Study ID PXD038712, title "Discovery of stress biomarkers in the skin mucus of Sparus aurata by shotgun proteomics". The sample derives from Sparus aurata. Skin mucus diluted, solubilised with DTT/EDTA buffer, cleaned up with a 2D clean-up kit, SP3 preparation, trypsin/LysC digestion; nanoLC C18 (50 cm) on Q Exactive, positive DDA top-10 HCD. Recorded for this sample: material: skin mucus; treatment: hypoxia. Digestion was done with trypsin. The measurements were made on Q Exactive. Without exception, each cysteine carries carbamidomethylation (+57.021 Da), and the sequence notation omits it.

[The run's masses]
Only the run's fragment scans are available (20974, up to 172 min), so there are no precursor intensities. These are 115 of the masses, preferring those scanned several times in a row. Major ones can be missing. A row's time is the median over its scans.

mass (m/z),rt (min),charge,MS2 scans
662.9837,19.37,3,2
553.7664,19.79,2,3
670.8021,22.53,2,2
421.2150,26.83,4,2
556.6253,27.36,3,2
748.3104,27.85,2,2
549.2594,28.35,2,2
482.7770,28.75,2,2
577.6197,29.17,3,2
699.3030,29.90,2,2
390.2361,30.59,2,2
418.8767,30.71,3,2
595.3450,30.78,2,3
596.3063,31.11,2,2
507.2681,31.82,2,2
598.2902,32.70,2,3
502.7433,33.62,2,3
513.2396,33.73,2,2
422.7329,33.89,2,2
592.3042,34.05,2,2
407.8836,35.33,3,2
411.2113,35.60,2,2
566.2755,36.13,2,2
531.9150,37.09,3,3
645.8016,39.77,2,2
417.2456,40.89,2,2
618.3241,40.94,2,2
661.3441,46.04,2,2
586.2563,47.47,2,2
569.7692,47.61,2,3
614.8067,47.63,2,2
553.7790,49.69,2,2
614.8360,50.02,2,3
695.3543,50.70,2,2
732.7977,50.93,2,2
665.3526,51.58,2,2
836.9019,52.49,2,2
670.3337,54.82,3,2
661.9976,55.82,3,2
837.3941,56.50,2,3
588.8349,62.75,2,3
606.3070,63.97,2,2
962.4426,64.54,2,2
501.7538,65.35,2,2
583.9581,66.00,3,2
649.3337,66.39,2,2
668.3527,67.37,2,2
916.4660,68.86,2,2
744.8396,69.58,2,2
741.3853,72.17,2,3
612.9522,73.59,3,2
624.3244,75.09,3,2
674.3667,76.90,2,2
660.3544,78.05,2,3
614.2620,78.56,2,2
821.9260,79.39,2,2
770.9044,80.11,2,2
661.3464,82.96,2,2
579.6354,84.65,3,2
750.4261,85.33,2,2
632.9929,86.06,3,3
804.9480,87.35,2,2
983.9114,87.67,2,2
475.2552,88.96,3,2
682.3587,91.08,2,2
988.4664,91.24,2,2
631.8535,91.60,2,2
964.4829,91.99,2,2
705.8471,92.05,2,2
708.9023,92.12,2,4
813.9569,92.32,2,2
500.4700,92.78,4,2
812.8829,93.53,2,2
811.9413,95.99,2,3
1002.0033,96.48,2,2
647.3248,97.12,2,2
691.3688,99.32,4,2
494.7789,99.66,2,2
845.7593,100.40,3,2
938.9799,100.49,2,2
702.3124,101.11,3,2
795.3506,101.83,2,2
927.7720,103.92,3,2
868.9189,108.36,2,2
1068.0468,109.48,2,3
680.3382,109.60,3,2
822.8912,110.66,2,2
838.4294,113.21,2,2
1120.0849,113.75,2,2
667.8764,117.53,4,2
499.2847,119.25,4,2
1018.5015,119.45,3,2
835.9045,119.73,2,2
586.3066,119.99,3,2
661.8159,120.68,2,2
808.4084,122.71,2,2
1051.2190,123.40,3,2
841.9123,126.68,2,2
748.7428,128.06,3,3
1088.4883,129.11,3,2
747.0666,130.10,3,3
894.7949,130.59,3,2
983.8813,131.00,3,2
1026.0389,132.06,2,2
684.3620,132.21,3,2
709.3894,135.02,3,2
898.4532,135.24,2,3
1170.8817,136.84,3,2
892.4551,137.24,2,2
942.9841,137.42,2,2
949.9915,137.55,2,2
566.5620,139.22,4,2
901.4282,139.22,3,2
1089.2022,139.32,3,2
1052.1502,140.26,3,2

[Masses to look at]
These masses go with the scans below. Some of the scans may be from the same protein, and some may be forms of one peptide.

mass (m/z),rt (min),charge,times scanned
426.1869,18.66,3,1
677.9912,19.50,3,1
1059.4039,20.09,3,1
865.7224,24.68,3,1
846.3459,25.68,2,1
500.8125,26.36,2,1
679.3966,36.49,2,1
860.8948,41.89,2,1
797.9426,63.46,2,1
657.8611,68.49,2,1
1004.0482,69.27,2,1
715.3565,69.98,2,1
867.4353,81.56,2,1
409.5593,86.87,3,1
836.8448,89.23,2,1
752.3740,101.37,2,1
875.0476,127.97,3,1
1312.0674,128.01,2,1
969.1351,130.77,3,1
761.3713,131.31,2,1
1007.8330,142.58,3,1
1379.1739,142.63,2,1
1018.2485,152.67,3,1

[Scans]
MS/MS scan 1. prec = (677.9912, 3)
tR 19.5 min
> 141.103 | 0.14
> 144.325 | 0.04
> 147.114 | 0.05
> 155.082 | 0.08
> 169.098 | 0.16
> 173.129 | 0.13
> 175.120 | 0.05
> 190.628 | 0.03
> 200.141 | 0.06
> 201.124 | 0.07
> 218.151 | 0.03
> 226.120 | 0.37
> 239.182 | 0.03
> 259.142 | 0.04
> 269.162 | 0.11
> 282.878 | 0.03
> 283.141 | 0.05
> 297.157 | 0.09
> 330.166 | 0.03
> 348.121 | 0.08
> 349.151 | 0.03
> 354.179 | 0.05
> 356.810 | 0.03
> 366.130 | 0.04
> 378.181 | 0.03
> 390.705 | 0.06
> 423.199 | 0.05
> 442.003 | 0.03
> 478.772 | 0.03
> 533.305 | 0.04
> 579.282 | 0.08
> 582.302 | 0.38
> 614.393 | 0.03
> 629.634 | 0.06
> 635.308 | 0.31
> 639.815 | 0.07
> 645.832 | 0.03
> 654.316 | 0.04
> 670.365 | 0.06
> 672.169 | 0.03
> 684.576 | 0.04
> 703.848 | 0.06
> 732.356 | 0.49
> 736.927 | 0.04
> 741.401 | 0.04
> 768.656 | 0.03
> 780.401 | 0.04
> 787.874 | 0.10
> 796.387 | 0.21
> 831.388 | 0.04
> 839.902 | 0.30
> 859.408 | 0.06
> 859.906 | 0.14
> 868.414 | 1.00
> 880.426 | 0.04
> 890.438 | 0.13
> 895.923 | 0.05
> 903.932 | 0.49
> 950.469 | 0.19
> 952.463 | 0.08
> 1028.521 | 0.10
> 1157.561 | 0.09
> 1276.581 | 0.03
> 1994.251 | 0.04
Best hit: AGPAGSQGQDGRP[Oxidation]GPP[Oxidation]GPSGPR (tentative)
From: Collagen, type I, alpha 1b (COL1A1, A0A671YFV1), if the peptide is right
Marked peaks: 141.10 is internal-PA-CO, 155.08 is internal-GP, 169.10 is internal-PA, 175.12 is y1+, 226.12 is b3+, 269.16 is a4+, 283.14 is internal-GPAG, 297.16 is b4+, 354.18 is b5+, 390.71 is y8++, 423.20 is b6-H2O+, 582.30 is y12++, 635.31 is y20+++, 639.82 is y13++, 654.32 is y21+++, 703.85 is y14++, 732.36 is y15++, 780.40 is y8+, 787.87 is y16-NH3++, 796.39 is y16++, 831.39 is y17-NH3++, 839.90 is y17++, 859.41 is y18-H2O++, 859.91 is y18-NH3++, 868.41 is y18++, 903.93 is y19++, 950.47 is y10+, 952.46 is y20++

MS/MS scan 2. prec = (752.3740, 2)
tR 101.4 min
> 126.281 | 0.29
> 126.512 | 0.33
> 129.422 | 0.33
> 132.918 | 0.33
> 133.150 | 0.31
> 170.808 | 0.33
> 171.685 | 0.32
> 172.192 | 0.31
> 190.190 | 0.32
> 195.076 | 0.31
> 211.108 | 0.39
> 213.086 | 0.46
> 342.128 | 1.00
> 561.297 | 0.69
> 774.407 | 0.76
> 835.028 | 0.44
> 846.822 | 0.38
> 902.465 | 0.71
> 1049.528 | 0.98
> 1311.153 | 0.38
Best hit: DPELFQNVSEGLR (firm)
From: EH domain-containing protein 1 (EHD1, A0A671WGY5)
Marked peaks: 195.08 is b2-H2O+, 213.09 is b2+, 342.13 is b3+, 561.30 is y5+, 774.41 is y7+, 902.47 is y8+, 1049.53 is y9+

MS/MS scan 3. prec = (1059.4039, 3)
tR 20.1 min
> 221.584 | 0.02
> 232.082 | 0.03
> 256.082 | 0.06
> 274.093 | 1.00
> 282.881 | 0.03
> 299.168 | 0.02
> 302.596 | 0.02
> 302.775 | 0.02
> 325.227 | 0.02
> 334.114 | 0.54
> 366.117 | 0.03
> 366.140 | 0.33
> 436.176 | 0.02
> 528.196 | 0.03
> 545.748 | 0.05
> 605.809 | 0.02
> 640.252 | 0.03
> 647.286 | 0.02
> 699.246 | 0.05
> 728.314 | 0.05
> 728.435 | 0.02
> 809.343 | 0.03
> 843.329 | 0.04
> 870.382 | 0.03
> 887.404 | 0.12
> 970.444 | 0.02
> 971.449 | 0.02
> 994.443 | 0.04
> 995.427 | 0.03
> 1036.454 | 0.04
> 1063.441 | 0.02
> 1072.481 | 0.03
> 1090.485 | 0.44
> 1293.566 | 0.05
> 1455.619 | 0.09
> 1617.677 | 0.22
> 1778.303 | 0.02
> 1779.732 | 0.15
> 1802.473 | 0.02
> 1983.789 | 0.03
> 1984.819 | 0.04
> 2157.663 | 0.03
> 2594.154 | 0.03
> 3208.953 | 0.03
Best hit: no confident match

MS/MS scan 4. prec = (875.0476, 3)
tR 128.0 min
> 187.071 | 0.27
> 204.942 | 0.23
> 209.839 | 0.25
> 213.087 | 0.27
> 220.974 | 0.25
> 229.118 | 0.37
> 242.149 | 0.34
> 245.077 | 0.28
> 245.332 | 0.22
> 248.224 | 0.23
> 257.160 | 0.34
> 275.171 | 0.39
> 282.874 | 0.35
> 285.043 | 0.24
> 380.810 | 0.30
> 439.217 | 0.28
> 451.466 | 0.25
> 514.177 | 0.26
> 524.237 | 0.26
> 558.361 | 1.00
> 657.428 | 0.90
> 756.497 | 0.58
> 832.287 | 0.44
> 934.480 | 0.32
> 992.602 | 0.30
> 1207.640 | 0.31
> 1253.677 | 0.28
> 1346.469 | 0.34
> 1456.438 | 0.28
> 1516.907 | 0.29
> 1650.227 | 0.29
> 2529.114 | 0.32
Best hit: LDEEDDDPDDGEAGCSFVVGLIQK (good)
From: Calpain-2 catalytic subunit (CAPN2, A0A671TE09)
Marked peaks: 229.12 is b2+, 257.16 is y2-H2O+, 275.17 is y2+, 514.18 is internal-PDDGE, 558.36 is y5+, 657.43 is y6+, 756.50 is y7+, 832.29 is b7+, 1207.64 is y11+

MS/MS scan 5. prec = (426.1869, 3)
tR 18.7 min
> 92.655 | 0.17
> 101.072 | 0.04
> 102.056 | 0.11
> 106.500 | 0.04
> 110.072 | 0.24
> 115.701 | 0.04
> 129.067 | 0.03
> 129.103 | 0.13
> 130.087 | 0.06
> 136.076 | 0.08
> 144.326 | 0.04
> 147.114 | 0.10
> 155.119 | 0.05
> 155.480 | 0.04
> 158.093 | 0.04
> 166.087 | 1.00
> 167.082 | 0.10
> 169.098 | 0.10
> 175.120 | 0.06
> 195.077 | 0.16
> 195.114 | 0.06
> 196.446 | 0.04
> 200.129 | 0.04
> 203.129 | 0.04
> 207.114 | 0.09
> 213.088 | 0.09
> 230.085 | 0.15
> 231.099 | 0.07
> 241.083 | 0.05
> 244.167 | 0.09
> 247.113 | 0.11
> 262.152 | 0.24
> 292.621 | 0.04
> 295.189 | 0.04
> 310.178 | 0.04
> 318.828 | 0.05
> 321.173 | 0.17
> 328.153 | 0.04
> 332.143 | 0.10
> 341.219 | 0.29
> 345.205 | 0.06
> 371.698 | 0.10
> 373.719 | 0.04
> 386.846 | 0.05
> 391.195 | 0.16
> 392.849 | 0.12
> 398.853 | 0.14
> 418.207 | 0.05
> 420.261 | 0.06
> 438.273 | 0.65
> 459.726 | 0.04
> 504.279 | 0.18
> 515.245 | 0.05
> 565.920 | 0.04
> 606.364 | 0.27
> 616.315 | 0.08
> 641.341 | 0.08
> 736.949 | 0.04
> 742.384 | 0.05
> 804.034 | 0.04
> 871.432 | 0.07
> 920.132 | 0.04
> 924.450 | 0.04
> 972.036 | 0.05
Best hit: EEM[Oxidation]ETHLESR (firm)
From: A kinase (PRKA) anchor protein 8-like (akap8l, A0A671TD72)
Marked peaks: 102.06 is a1+, 110.07 is immonium H, 158.09 is y1-NH3+, 175.12 is y1+, 231.10 is a2+, 241.08 is b2-H2O+, 262.15 is y2+, 321.17 is y5++, 371.70 is y6++, 391.20 is y3+, 504.28 is y4+, 641.34 is y5+, 742.38 is y6+, 871.43 is y7+

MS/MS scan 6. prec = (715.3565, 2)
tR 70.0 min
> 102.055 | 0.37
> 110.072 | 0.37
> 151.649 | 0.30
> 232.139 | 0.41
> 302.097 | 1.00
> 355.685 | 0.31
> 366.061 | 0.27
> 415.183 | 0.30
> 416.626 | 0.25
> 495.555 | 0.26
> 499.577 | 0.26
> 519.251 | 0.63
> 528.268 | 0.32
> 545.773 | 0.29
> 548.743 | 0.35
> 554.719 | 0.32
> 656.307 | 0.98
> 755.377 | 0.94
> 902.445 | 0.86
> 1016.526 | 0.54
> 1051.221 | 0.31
Best hit: DGELLFVHSAEGR (firm)
From: Calpain-2 catalytic subunit (CAPN2, A0A671TE09)
Marked peaks: 102.06 is immonium E, 110.07 is immonium H, 232.14 is y2+, 302.10 is b3+, 415.18 is b4+, 519.25 is y5+, 528.27 is b5+, 656.31 is y6+, 755.38 is y7+, 902.45 is y8+

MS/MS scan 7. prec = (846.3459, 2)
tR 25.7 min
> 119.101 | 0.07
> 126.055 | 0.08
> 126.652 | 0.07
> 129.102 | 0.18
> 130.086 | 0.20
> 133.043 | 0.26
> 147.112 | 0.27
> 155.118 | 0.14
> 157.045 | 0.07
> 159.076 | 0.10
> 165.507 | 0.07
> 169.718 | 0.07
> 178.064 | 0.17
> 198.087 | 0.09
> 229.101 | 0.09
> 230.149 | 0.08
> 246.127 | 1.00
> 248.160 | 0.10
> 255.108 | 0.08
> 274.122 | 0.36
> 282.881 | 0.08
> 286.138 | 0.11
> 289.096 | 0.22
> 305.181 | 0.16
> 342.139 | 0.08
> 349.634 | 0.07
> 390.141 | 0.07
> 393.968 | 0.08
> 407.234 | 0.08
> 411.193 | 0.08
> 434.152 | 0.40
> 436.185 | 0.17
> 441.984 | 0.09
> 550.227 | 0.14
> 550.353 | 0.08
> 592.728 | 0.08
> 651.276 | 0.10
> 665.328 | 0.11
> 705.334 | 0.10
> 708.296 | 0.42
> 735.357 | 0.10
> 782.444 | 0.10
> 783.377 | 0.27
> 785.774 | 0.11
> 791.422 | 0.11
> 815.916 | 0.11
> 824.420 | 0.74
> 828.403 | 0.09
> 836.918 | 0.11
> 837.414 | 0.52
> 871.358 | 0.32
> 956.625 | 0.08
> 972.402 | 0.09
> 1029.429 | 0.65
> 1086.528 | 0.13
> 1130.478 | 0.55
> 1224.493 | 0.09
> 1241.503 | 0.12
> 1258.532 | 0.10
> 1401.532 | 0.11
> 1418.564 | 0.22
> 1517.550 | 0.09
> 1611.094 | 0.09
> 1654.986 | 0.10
Best hit: CLCQTGTYGTNCEK (firm)
From: Complement component 6, duplicate 2 (LOC115592262, A0A671WTN8)
Marked peaks: 129.10 is y1-H2O+, 130.09 is y1-NH3+, 133.04 is a1+, 147.11 is y1+, 159.08 is internal-TG, 246.13 is a2+, 274.12 is b2+, 289.10 is internal-CQ, 390.14 is internal-CQT, 434.15 is b3+, 436.19 is y3+, 550.23 is y4+, 651.28 is y5+, 708.30 is y6+, 871.36 is y7+, 972.40 is y8+, 1029.43 is y9+, 1130.48 is y10+, 1241.50 is y11-NH3+, 1258.53 is y11+, 1401.53 is y12-NH3+, 1418.56 is y12+

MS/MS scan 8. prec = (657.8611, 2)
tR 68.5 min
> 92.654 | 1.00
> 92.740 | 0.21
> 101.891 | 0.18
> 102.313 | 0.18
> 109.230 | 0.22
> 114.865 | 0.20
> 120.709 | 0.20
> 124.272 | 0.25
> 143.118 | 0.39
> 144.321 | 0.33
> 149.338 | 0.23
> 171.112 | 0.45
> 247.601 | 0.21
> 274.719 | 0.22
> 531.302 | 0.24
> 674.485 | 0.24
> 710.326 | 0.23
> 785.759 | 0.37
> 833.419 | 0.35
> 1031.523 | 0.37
Best hit: AVLPTPGNTAAFR (good)
From: Conserved oligomeric Golgi complex subunit 5 (COG5, A0A671VD51)
Marked peaks: 143.12 is a2+, 171.11 is b2+, 833.42 is y8+, 1031.52 is y10+

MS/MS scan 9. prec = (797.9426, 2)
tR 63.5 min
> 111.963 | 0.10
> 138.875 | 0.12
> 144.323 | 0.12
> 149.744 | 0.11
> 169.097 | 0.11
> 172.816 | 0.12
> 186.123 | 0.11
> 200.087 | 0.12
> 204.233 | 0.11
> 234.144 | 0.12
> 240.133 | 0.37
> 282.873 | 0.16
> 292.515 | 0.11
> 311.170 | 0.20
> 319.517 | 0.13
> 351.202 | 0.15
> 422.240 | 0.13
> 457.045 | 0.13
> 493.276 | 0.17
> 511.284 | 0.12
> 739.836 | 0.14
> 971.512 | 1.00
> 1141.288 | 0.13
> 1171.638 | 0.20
Best hit: LPAAASLPAQDVQVSK (good)
From: Ubiquinol-cytochrome c reductase core protein 2a (LOC115576375, A0A671XZB4)
Marked peaks: 234.14 is y2+, 240.13 is internal-PAA, 311.17 is internal-PAAA, 493.28 is b6-H2O+, 511.28 is b6+, 971.51 is y9+, 1171.64 is y11+

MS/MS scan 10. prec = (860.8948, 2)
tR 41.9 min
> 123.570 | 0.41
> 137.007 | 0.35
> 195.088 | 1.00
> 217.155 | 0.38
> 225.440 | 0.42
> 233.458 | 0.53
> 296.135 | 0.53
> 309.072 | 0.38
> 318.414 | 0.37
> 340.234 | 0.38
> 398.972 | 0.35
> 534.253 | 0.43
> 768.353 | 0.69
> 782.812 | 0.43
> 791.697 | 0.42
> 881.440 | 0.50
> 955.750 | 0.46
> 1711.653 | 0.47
Best hit: GHTDSVQDISFDQSGK (good)
From: Lissencephaly-1 homolog (pafah1b1, A0A671X6F5)
Marked peaks: 195.09 is b2+, 296.14 is b3+, 534.25 is y5+, 768.35 is y7+, 881.44 is y8+

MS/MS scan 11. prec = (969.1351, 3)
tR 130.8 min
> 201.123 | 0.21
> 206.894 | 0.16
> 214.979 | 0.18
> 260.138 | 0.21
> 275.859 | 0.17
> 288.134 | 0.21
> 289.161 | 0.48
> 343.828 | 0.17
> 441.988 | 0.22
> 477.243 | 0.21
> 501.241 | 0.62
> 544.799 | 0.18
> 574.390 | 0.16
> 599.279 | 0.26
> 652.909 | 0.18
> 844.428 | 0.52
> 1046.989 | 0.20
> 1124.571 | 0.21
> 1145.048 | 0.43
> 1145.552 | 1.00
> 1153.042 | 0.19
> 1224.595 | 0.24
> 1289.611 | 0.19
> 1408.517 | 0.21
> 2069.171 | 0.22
Best hit: SLTWEPPLPADLHCTDVEPFVPDNR (tentative)
From: Complement component 6, duplicate 2 (LOC115592262, A0A671WTN8), if the peptide is right
Marked peaks: 201.12 is b2+, 289.16 is y2+, 501.24 is y4+, 599.28 is b5-H2O+, 844.43 is y7+, 1145.05 is y20++, 1145.55 is y20++ M+1

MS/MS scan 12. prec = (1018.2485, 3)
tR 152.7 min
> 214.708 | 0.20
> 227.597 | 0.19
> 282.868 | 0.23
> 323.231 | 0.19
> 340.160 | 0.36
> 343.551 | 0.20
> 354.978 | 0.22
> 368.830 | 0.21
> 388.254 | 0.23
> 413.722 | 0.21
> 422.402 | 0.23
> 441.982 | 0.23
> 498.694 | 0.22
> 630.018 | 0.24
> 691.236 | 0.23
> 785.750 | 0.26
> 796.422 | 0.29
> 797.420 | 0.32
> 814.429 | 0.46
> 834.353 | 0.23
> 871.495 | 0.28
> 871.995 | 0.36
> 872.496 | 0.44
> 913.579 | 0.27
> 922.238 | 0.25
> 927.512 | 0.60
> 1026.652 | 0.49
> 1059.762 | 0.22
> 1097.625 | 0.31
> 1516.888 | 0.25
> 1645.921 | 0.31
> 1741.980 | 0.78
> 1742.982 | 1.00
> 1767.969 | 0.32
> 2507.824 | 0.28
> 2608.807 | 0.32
Best hit: LPGTATTATLIGLTPGANYNVIVEALLGALK (good)
From: Fibronectin (FN1, A0A671XN03)
Marked peaks: 340.16 is internal-PGAN, 388.25 is y4+, 796.42 is b9-H2O+, 814.43 is b9+, 871.50 is y17++, 872.00 is y17++ M+1, 872.50 is y17++ M+2, 927.51 is b10+, 1026.65 is y10+, 1097.63 is b12+, 1741.98 is y17+, 1742.98 is y17+ M+1

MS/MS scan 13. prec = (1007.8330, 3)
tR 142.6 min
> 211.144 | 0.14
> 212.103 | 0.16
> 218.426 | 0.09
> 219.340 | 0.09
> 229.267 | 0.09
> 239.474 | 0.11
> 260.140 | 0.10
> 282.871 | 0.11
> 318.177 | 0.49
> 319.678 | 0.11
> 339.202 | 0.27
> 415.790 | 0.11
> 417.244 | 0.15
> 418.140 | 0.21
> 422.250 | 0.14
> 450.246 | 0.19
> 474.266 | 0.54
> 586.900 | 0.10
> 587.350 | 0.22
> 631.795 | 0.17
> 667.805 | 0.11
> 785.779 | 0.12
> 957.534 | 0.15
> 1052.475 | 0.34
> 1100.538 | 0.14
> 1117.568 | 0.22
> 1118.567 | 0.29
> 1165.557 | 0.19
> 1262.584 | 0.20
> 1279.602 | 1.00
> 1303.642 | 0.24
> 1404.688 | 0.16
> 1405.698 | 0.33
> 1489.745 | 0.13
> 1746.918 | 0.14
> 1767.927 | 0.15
Best hit: AAIGHPFDENLNPLQTWCEQLLGVNGK (firm)
From: Signal transducer and activator of transcription (stat6, A0A671XTV0)
Marked peaks: 211.14 is internal-PL, 212.10 is internal-NP, 318.18 is y3+, 339.20 is internal-PLQ, 417.24 is y4+, 418.14 is internal-CEQ, 422.25 is a5+, 450.25 is b5+, 474.27 is y5+, 587.35 is y6+, 631.80 is b12-NH3++, 957.53 is y9+, 1052.48 is b10+, 1100.54 is y10-NH3+, 1117.57 is y10+, 1118.57 is y10+ M+1, 1165.56 is b11+, 1262.58 is b12-NH3+, 1279.60 is b12+, 1303.64 is y11+, 1404.69 is y12+, 1489.75 is b14+

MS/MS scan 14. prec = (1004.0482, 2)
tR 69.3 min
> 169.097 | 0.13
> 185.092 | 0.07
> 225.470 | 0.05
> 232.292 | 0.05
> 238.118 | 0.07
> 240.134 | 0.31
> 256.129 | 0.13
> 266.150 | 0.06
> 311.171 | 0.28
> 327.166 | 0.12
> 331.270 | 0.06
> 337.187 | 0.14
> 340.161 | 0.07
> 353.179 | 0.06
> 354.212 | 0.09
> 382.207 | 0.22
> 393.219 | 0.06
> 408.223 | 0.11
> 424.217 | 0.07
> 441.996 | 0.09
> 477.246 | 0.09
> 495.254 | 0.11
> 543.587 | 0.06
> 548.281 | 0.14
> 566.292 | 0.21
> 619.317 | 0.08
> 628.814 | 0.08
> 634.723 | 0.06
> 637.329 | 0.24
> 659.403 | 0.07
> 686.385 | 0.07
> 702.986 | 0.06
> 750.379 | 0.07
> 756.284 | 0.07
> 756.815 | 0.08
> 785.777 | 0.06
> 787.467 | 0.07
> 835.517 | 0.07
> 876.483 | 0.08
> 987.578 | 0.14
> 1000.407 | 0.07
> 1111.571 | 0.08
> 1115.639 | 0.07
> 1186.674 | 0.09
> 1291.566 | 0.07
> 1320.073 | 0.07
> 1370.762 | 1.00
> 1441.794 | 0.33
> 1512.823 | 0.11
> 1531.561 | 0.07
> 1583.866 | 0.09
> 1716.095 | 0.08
Best hit: SPAPAAAAPSAQSLQQTAVLK (firm)
From: Host cell factor 1 (hcfc1a, A0A671W5X0)
Marked peaks: 169.10 is internal-PA, 185.09 is b2+, 238.12 is b3-H2O+, 240.13 is internal-APA, 256.13 is b3+, 266.15 is internal-PAP, 311.17 is internal-APAA, 327.17 is internal-AAPS, 337.19 is internal-PAPA, 353.18 is b4+, 382.21 is internal-PAAAA, 408.22 is internal-PAPAA, 424.22 is b5+, 477.25 is b6-H2O+, 495.25 is b6+, 548.28 is b7-H2O+, 566.29 is b7+, 619.32 is b8-H2O+, 637.33 is b8+, 659.40 is y6+, 787.47 is y7+, 876.48 is y18++, 987.58 is y9+, 1115.64 is y10+, 1186.67 is y11+, 1370.76 is y13+, 1441.79 is y14+, 1512.82 is y15+, 1583.87 is y16+

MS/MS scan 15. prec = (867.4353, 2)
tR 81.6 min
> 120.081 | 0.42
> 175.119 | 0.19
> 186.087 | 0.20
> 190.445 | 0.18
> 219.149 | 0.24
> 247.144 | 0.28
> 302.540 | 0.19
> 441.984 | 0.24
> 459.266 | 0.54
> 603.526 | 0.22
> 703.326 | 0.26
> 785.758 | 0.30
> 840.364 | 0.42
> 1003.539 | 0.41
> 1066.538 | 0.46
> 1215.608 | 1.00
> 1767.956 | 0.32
Best hit: VFANSPDTACVIGLNR (good)
From: ATP-dependent 6-phosphofructokinase (PFKL, A0A671Z490)
Marked peaks: 120.08 is immonium F, 175.12 is y1+, 186.09 is internal-AN, 219.15 is a2+, 247.14 is b2+, 459.27 is y4+, 1003.54 is y9+, 1215.61 is y11+

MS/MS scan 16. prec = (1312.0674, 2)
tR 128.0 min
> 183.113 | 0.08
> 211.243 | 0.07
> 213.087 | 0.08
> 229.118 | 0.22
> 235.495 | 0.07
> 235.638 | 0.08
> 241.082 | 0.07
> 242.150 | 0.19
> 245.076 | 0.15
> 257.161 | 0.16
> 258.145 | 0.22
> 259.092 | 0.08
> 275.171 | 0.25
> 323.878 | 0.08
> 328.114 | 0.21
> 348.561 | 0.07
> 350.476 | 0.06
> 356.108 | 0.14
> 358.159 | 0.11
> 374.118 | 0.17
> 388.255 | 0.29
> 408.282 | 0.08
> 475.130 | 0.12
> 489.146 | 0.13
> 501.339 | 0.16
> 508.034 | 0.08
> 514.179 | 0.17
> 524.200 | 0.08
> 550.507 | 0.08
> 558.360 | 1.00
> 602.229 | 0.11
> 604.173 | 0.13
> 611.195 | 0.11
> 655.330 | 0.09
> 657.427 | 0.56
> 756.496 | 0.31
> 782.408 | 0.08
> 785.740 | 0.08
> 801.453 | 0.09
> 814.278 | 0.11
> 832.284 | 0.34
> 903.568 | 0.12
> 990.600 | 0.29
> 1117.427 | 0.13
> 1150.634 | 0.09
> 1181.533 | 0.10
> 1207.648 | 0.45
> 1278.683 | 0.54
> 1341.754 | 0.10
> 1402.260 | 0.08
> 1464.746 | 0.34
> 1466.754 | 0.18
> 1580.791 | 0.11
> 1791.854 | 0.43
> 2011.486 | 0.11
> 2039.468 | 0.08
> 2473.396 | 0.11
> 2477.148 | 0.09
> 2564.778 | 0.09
The same neutral mass as scan 4, at another charge and at about the same time. The peaks in common include that scan's b2+, b7+, y2+, y5+, y6+, y7+ and y11+.
Best hit: LDEEDDDPDDGEAGCSFVVGLIQK (firm)
From: Calpain-2 catalytic subunit (CAPN2, A0A671TE09)
Marked peaks: 213.09 is internal-DP, 229.12 is b2+, 241.08 is internal-EE-H2O, 242.15 is internal-IQ, 245.08 is internal-DE, 257.16 is y2-H2O+, 258.15 is y2-NH3+, 259.09 is internal-EE, 275.17 is y2+, 328.11 is internal-DDP, 356.11 is internal-DEE-H2O, 358.16 is b3+, 374.12 is internal-DEE, 388.26 is y3+, 475.13 is internal-EDDD, 489.15 is internal-DEED, 501.34 is y4+, 514.18 is internal-PDDGE, 558.36 is y5+, 602.23 is b5+, 657.43 is y6+, 756.50 is y7+, 814.28 is b7-H2O+, 832.28 is b7+, 903.57 is y8+, 990.60 is y9+, 1150.63 is y10+, 1207.65 is y11+, 1278.68 is y12+, 1464.75 is y14+, 1791.85 is y17+

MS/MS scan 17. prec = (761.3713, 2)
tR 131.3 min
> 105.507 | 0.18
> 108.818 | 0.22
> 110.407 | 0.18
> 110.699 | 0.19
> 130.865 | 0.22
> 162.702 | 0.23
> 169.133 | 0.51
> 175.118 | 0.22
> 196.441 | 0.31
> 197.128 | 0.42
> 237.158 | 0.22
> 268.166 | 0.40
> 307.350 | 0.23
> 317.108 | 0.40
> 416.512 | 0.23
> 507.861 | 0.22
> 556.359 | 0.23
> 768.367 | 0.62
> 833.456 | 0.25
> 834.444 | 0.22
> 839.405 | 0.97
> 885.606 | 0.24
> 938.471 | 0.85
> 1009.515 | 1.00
Best hit: SNDPVAVAFSDMLR (good)
From: Tropomodulin 2 (TMOD3, A0A671XXZ7)
Marked peaks: 169.13 is internal-PV-CO, 175.12 is y1+, 197.13 is internal-PV, 268.17 is internal-PVA, 317.11 is b3+, 768.37 is y6+, 839.41 is y7+, 938.47 is y8+, 1009.52 is y9+

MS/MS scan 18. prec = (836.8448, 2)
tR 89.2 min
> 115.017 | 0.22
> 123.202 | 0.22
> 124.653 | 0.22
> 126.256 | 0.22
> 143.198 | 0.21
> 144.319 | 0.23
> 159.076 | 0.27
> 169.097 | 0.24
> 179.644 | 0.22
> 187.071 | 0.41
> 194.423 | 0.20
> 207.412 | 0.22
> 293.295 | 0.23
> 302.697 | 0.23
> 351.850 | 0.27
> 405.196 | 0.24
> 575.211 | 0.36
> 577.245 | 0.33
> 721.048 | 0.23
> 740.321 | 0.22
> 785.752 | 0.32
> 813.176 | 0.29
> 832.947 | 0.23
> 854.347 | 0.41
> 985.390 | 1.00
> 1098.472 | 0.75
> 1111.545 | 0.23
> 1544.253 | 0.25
Best hit: DADCLLMNYGDEEK (firm)
From: C-type lectin domain-containing protein (LOC115589121, A0A671TQJ0)
Marked peaks: 159.08 is a2+, 187.07 is b2+, 405.20 is y3+, 575.21 is b5+, 577.25 is y5+, 854.35 is y7+, 985.39 is y8+, 1098.47 is y9+

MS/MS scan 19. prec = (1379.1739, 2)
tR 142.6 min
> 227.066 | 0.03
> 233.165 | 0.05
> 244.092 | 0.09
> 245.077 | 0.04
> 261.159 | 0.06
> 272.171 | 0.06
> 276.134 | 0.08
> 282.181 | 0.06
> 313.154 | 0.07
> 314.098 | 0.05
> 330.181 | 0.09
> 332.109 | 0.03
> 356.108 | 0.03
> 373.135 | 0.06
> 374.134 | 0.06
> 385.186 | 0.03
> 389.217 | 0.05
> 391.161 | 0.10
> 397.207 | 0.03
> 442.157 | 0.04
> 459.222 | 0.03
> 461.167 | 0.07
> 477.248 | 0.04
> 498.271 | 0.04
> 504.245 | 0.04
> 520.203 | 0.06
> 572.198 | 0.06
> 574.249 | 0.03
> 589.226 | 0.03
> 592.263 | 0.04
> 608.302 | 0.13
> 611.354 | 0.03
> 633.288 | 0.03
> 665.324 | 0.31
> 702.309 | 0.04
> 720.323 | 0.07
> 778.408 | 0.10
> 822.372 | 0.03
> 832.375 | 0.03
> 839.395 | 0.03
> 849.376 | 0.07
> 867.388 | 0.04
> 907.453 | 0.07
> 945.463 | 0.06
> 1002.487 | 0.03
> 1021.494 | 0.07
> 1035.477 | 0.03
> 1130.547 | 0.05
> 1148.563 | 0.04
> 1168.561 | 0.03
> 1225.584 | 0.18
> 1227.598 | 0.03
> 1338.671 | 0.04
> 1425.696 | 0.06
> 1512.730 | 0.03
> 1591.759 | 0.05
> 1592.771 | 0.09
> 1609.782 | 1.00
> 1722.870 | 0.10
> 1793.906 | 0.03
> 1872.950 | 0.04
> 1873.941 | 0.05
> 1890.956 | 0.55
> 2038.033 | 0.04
Best hit: LFQDESFPALPSSLGFNELGPNSYK (firm)
From: Calpain-2 catalytic subunit (CAPN2, A0A671TE09)
Marked peaks: 227.07 is internal-DE-H2O, 233.17 is a2+, 244.09 is internal-QD, 245.08 is internal-DE, 261.16 is b2+, 276.13 is internal-FQ, 282.18 is internal-PAL, 314.10 is internal-DES-H2O, 332.11 is internal-DES, 373.14 is internal-QDE, 389.22 is b3+, 391.16 is internal-FQD, 397.21 is y3+, 504.25 is b4+, 520.20 is internal-FQDE, 608.30 is y5+, 633.29 is b5+, 665.32 is y6+, 702.31 is b6-H2O+, 720.32 is b6+, 778.41 is y7+, 839.40 is a7+, 849.38 is b7-H2O+, 867.39 is b7+, 907.45 is y8+, 1021.49 is y9+, 1035.48 is b9+, 1130.55 is b10-H2O+, 1148.56 is b10+, 1168.56 is y10+, 1225.58 is y11+, 1227.60 is b11-H2O+, 1338.67 is y12+, 1425.70 is y13+, 1512.73 is y14+, 1591.76 is y15-H2O+, 1592.77 is y15-NH3+, 1609.78 is y15+, 1722.87 is y16+, 1793.91 is y17+, 1872.95 is y18-H2O+, 1873.94 is y18-NH3+, 1890.96 is y18+, 2038.03 is y19+

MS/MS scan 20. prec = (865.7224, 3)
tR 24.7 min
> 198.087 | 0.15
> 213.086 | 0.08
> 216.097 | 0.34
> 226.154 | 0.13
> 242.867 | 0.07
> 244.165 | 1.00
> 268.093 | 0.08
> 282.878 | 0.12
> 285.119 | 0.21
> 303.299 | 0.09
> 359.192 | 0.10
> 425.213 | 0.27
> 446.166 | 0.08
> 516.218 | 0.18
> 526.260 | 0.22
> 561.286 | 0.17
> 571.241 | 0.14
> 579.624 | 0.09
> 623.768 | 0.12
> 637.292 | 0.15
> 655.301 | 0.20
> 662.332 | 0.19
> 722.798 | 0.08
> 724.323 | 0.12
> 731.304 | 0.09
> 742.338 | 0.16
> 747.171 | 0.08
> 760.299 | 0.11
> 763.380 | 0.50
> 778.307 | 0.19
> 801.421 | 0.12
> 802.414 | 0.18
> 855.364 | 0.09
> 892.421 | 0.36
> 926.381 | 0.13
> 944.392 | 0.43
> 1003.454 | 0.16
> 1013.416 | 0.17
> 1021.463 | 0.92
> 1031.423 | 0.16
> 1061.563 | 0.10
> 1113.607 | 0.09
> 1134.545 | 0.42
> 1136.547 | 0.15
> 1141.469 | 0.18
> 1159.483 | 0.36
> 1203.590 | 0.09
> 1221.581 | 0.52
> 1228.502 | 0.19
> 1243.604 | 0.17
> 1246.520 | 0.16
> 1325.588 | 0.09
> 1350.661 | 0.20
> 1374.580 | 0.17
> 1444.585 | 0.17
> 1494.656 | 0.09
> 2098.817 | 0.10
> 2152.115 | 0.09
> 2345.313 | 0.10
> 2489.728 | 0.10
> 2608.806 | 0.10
Best hit: STVHTESSDSQSQSIEETTTTDPK (firm)
From: Hypoxia up-regulated protein 1 (HYOU1, A0A671VD86)
Marked peaks: 198.09 is internal-SQ-H2O, 213.09 is internal-DP, 216.10 is internal-SQ, 226.15 is y2-H2O+, 244.17 is y2+, 359.19 is y3+, 425.21 is b4+, 516.22 is b10++, 526.26 is b5+, 561.29 is y5+, 571.24 is b11-H2O++, 623.77 is b12++, 637.29 is b6-H2O+, 655.30 is b6+, 662.33 is y6+, 722.80 is b14-NH3++, 724.32 is b7-H2O+, 731.30 is b14++, 742.34 is b7+, 763.38 is y7+, 892.42 is y8+, 926.38 is b9-H2O+, 944.39 is b9+, 1003.45 is y9-H2O+, 1013.42 is b10-H2O+, 1021.46 is y9+, 1031.42 is b10+, 1134.55 is y10+, 1141.47 is b11-H2O+, 1159.48 is b11+, 1221.58 is y11+, 1228.50 is b12-H2O+, 1246.52 is b12+, 1374.58 is b13+, 1444.59 is b14-NH3+

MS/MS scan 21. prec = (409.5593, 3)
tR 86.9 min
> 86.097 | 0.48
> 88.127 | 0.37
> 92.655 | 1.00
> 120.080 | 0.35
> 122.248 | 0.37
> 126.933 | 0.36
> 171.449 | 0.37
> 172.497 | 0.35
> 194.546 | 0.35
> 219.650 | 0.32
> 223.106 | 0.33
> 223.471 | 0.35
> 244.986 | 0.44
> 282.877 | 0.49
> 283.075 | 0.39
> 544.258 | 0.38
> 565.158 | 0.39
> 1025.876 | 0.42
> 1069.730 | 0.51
Best hit: RTLPSKHMEK (tentative)
From: ATP-dependent 6-phosphofructokinase (PFKL, A0A671Z490), if the peptide is right
Marked peaks: 86.10 is immonium L/I, 544.26 is y4+

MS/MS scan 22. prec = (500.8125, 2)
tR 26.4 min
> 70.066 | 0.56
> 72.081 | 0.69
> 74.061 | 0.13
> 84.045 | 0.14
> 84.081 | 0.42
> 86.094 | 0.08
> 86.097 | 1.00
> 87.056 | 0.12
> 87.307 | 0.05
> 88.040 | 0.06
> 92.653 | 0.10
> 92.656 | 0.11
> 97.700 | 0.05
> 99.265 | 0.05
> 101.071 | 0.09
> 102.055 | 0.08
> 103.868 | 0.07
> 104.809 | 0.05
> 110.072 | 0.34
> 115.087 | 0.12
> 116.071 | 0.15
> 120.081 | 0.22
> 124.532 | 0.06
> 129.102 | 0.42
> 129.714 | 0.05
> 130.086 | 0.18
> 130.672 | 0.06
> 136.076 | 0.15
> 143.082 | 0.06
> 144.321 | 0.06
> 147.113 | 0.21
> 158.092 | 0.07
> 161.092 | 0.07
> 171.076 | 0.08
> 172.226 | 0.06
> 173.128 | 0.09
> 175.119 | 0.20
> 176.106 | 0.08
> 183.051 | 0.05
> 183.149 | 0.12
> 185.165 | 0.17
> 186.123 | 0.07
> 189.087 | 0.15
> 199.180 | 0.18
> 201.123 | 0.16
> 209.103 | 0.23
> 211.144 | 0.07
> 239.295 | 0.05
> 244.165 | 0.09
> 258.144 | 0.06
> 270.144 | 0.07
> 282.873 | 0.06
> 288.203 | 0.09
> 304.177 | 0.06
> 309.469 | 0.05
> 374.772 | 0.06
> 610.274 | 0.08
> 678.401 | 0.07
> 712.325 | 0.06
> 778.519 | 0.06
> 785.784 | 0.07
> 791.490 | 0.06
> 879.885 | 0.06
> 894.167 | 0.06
Best hit: no reliable match

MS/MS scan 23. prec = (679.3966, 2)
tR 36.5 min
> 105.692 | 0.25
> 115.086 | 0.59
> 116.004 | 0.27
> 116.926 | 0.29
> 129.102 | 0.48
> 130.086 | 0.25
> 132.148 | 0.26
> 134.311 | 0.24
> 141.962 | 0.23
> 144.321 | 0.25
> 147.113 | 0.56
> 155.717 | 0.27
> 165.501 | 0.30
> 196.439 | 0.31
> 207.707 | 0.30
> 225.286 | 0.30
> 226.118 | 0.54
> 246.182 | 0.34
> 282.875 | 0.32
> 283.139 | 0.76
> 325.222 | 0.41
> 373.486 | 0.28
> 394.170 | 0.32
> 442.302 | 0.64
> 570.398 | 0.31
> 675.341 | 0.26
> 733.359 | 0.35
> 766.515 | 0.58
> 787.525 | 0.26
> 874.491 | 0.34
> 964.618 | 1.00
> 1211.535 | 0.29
Best hit: [Gln->pyro-Glu]-QGPQPTPVKPVVK (firm)
From: Host cell factor 1 (hcfc1a, A0A671W5X0)
Marked peaks: 129.10 is y1-H2O+, 130.09 is y1-NH3+, 147.11 is y1+, 246.18 is y2+, 283.14 is internal-GPQ, 325.22 is internal-PVK, 394.17 is b4+, 442.30 is y4+, 570.40 is y5+, 766.52 is y7+, 964.62 is y9+

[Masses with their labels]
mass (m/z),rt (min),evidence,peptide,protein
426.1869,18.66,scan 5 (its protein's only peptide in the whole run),EEM[Oxidation]ETHLESR,akap8l (rests on one peptide)
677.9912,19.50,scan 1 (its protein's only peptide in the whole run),AGPAGSQGQDGRP[Oxidation]GPP[Oxidation]GPSGPR (uncertain),"COL1A1, if the peptide is right (rests on one peptide)"
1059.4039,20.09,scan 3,unassigned,-
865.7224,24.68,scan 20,STVHTESSDSQSQSIEETTTTDPK,HYOU1
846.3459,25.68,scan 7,CLCQTGTYGTNCEK,"Complement component 6, duplicate 2 (A0A671WTN8)"
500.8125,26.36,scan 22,unassigned,-
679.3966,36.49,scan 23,[Gln->pyro-Glu]-QGPQPTPVKPVVK,hcfc1a
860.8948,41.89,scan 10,GHTDSVQDISFDQSGK,pafah1b1
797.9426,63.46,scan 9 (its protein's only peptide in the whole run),LPAAASLPAQDVQVSK,Ubiquinol-cytochrome c reductase core protein 2a (A0A671XZB4) (rests on one peptide)
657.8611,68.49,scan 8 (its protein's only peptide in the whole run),AVLPTPGNTAAFR,COG5 (rests on one peptide)
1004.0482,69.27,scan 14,SPAPAAAAPSAQSLQQTAVLK,hcfc1a
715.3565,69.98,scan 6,DGELLFVHSAEGR,CAPN2
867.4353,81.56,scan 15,VFANSPDTACVIGLNR,PFKL
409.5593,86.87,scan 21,RTLPSKHMEK (only a guess),"PFKL, if the peptide is right"
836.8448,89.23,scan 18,DADCLLMNYGDEEK,C-type lectin domain-containing protein (A0A671TQJ0)
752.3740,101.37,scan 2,DPELFQNVSEGLR,EHD1
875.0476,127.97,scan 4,LDEEDDDPDDGEAGCSFVVGLIQK,CAPN2
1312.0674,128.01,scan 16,LDEEDDDPDDGEAGCSFVVGLIQK,CAPN2
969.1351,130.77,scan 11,SLTWEPPLPADLHCTDVEPFVPDNR (uncertain),"Complement component 6, duplicate 2 (A0A671WTN8), if the peptide is right"
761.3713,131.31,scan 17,SNDPVAVAFSDMLR,TMOD3
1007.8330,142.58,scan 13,AAIGHPFDENLNPLQTWCEQLLGVNGK,stat6
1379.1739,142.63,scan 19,LFQDESFPALPSSLGFNELGPNSYK,CAPN2
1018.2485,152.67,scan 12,LPGTATTATLIGLTPGANYNVIVEALLGALK,FN1

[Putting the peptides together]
- Scans 4, 6, 16 and 19: 3 peptides of Calpain-2 catalytic subunit (CAPN2, A0A671TE09). These scans cover residues 45-69, 163-175 and 392-415 of its 691 residues.
- Scans 14 and 23: 2 peptides of Host cell factor 1 (hcfc1a, A0A671W5X0). These scans cover residues 427-447 and 1473-1485 of its 1711 residues.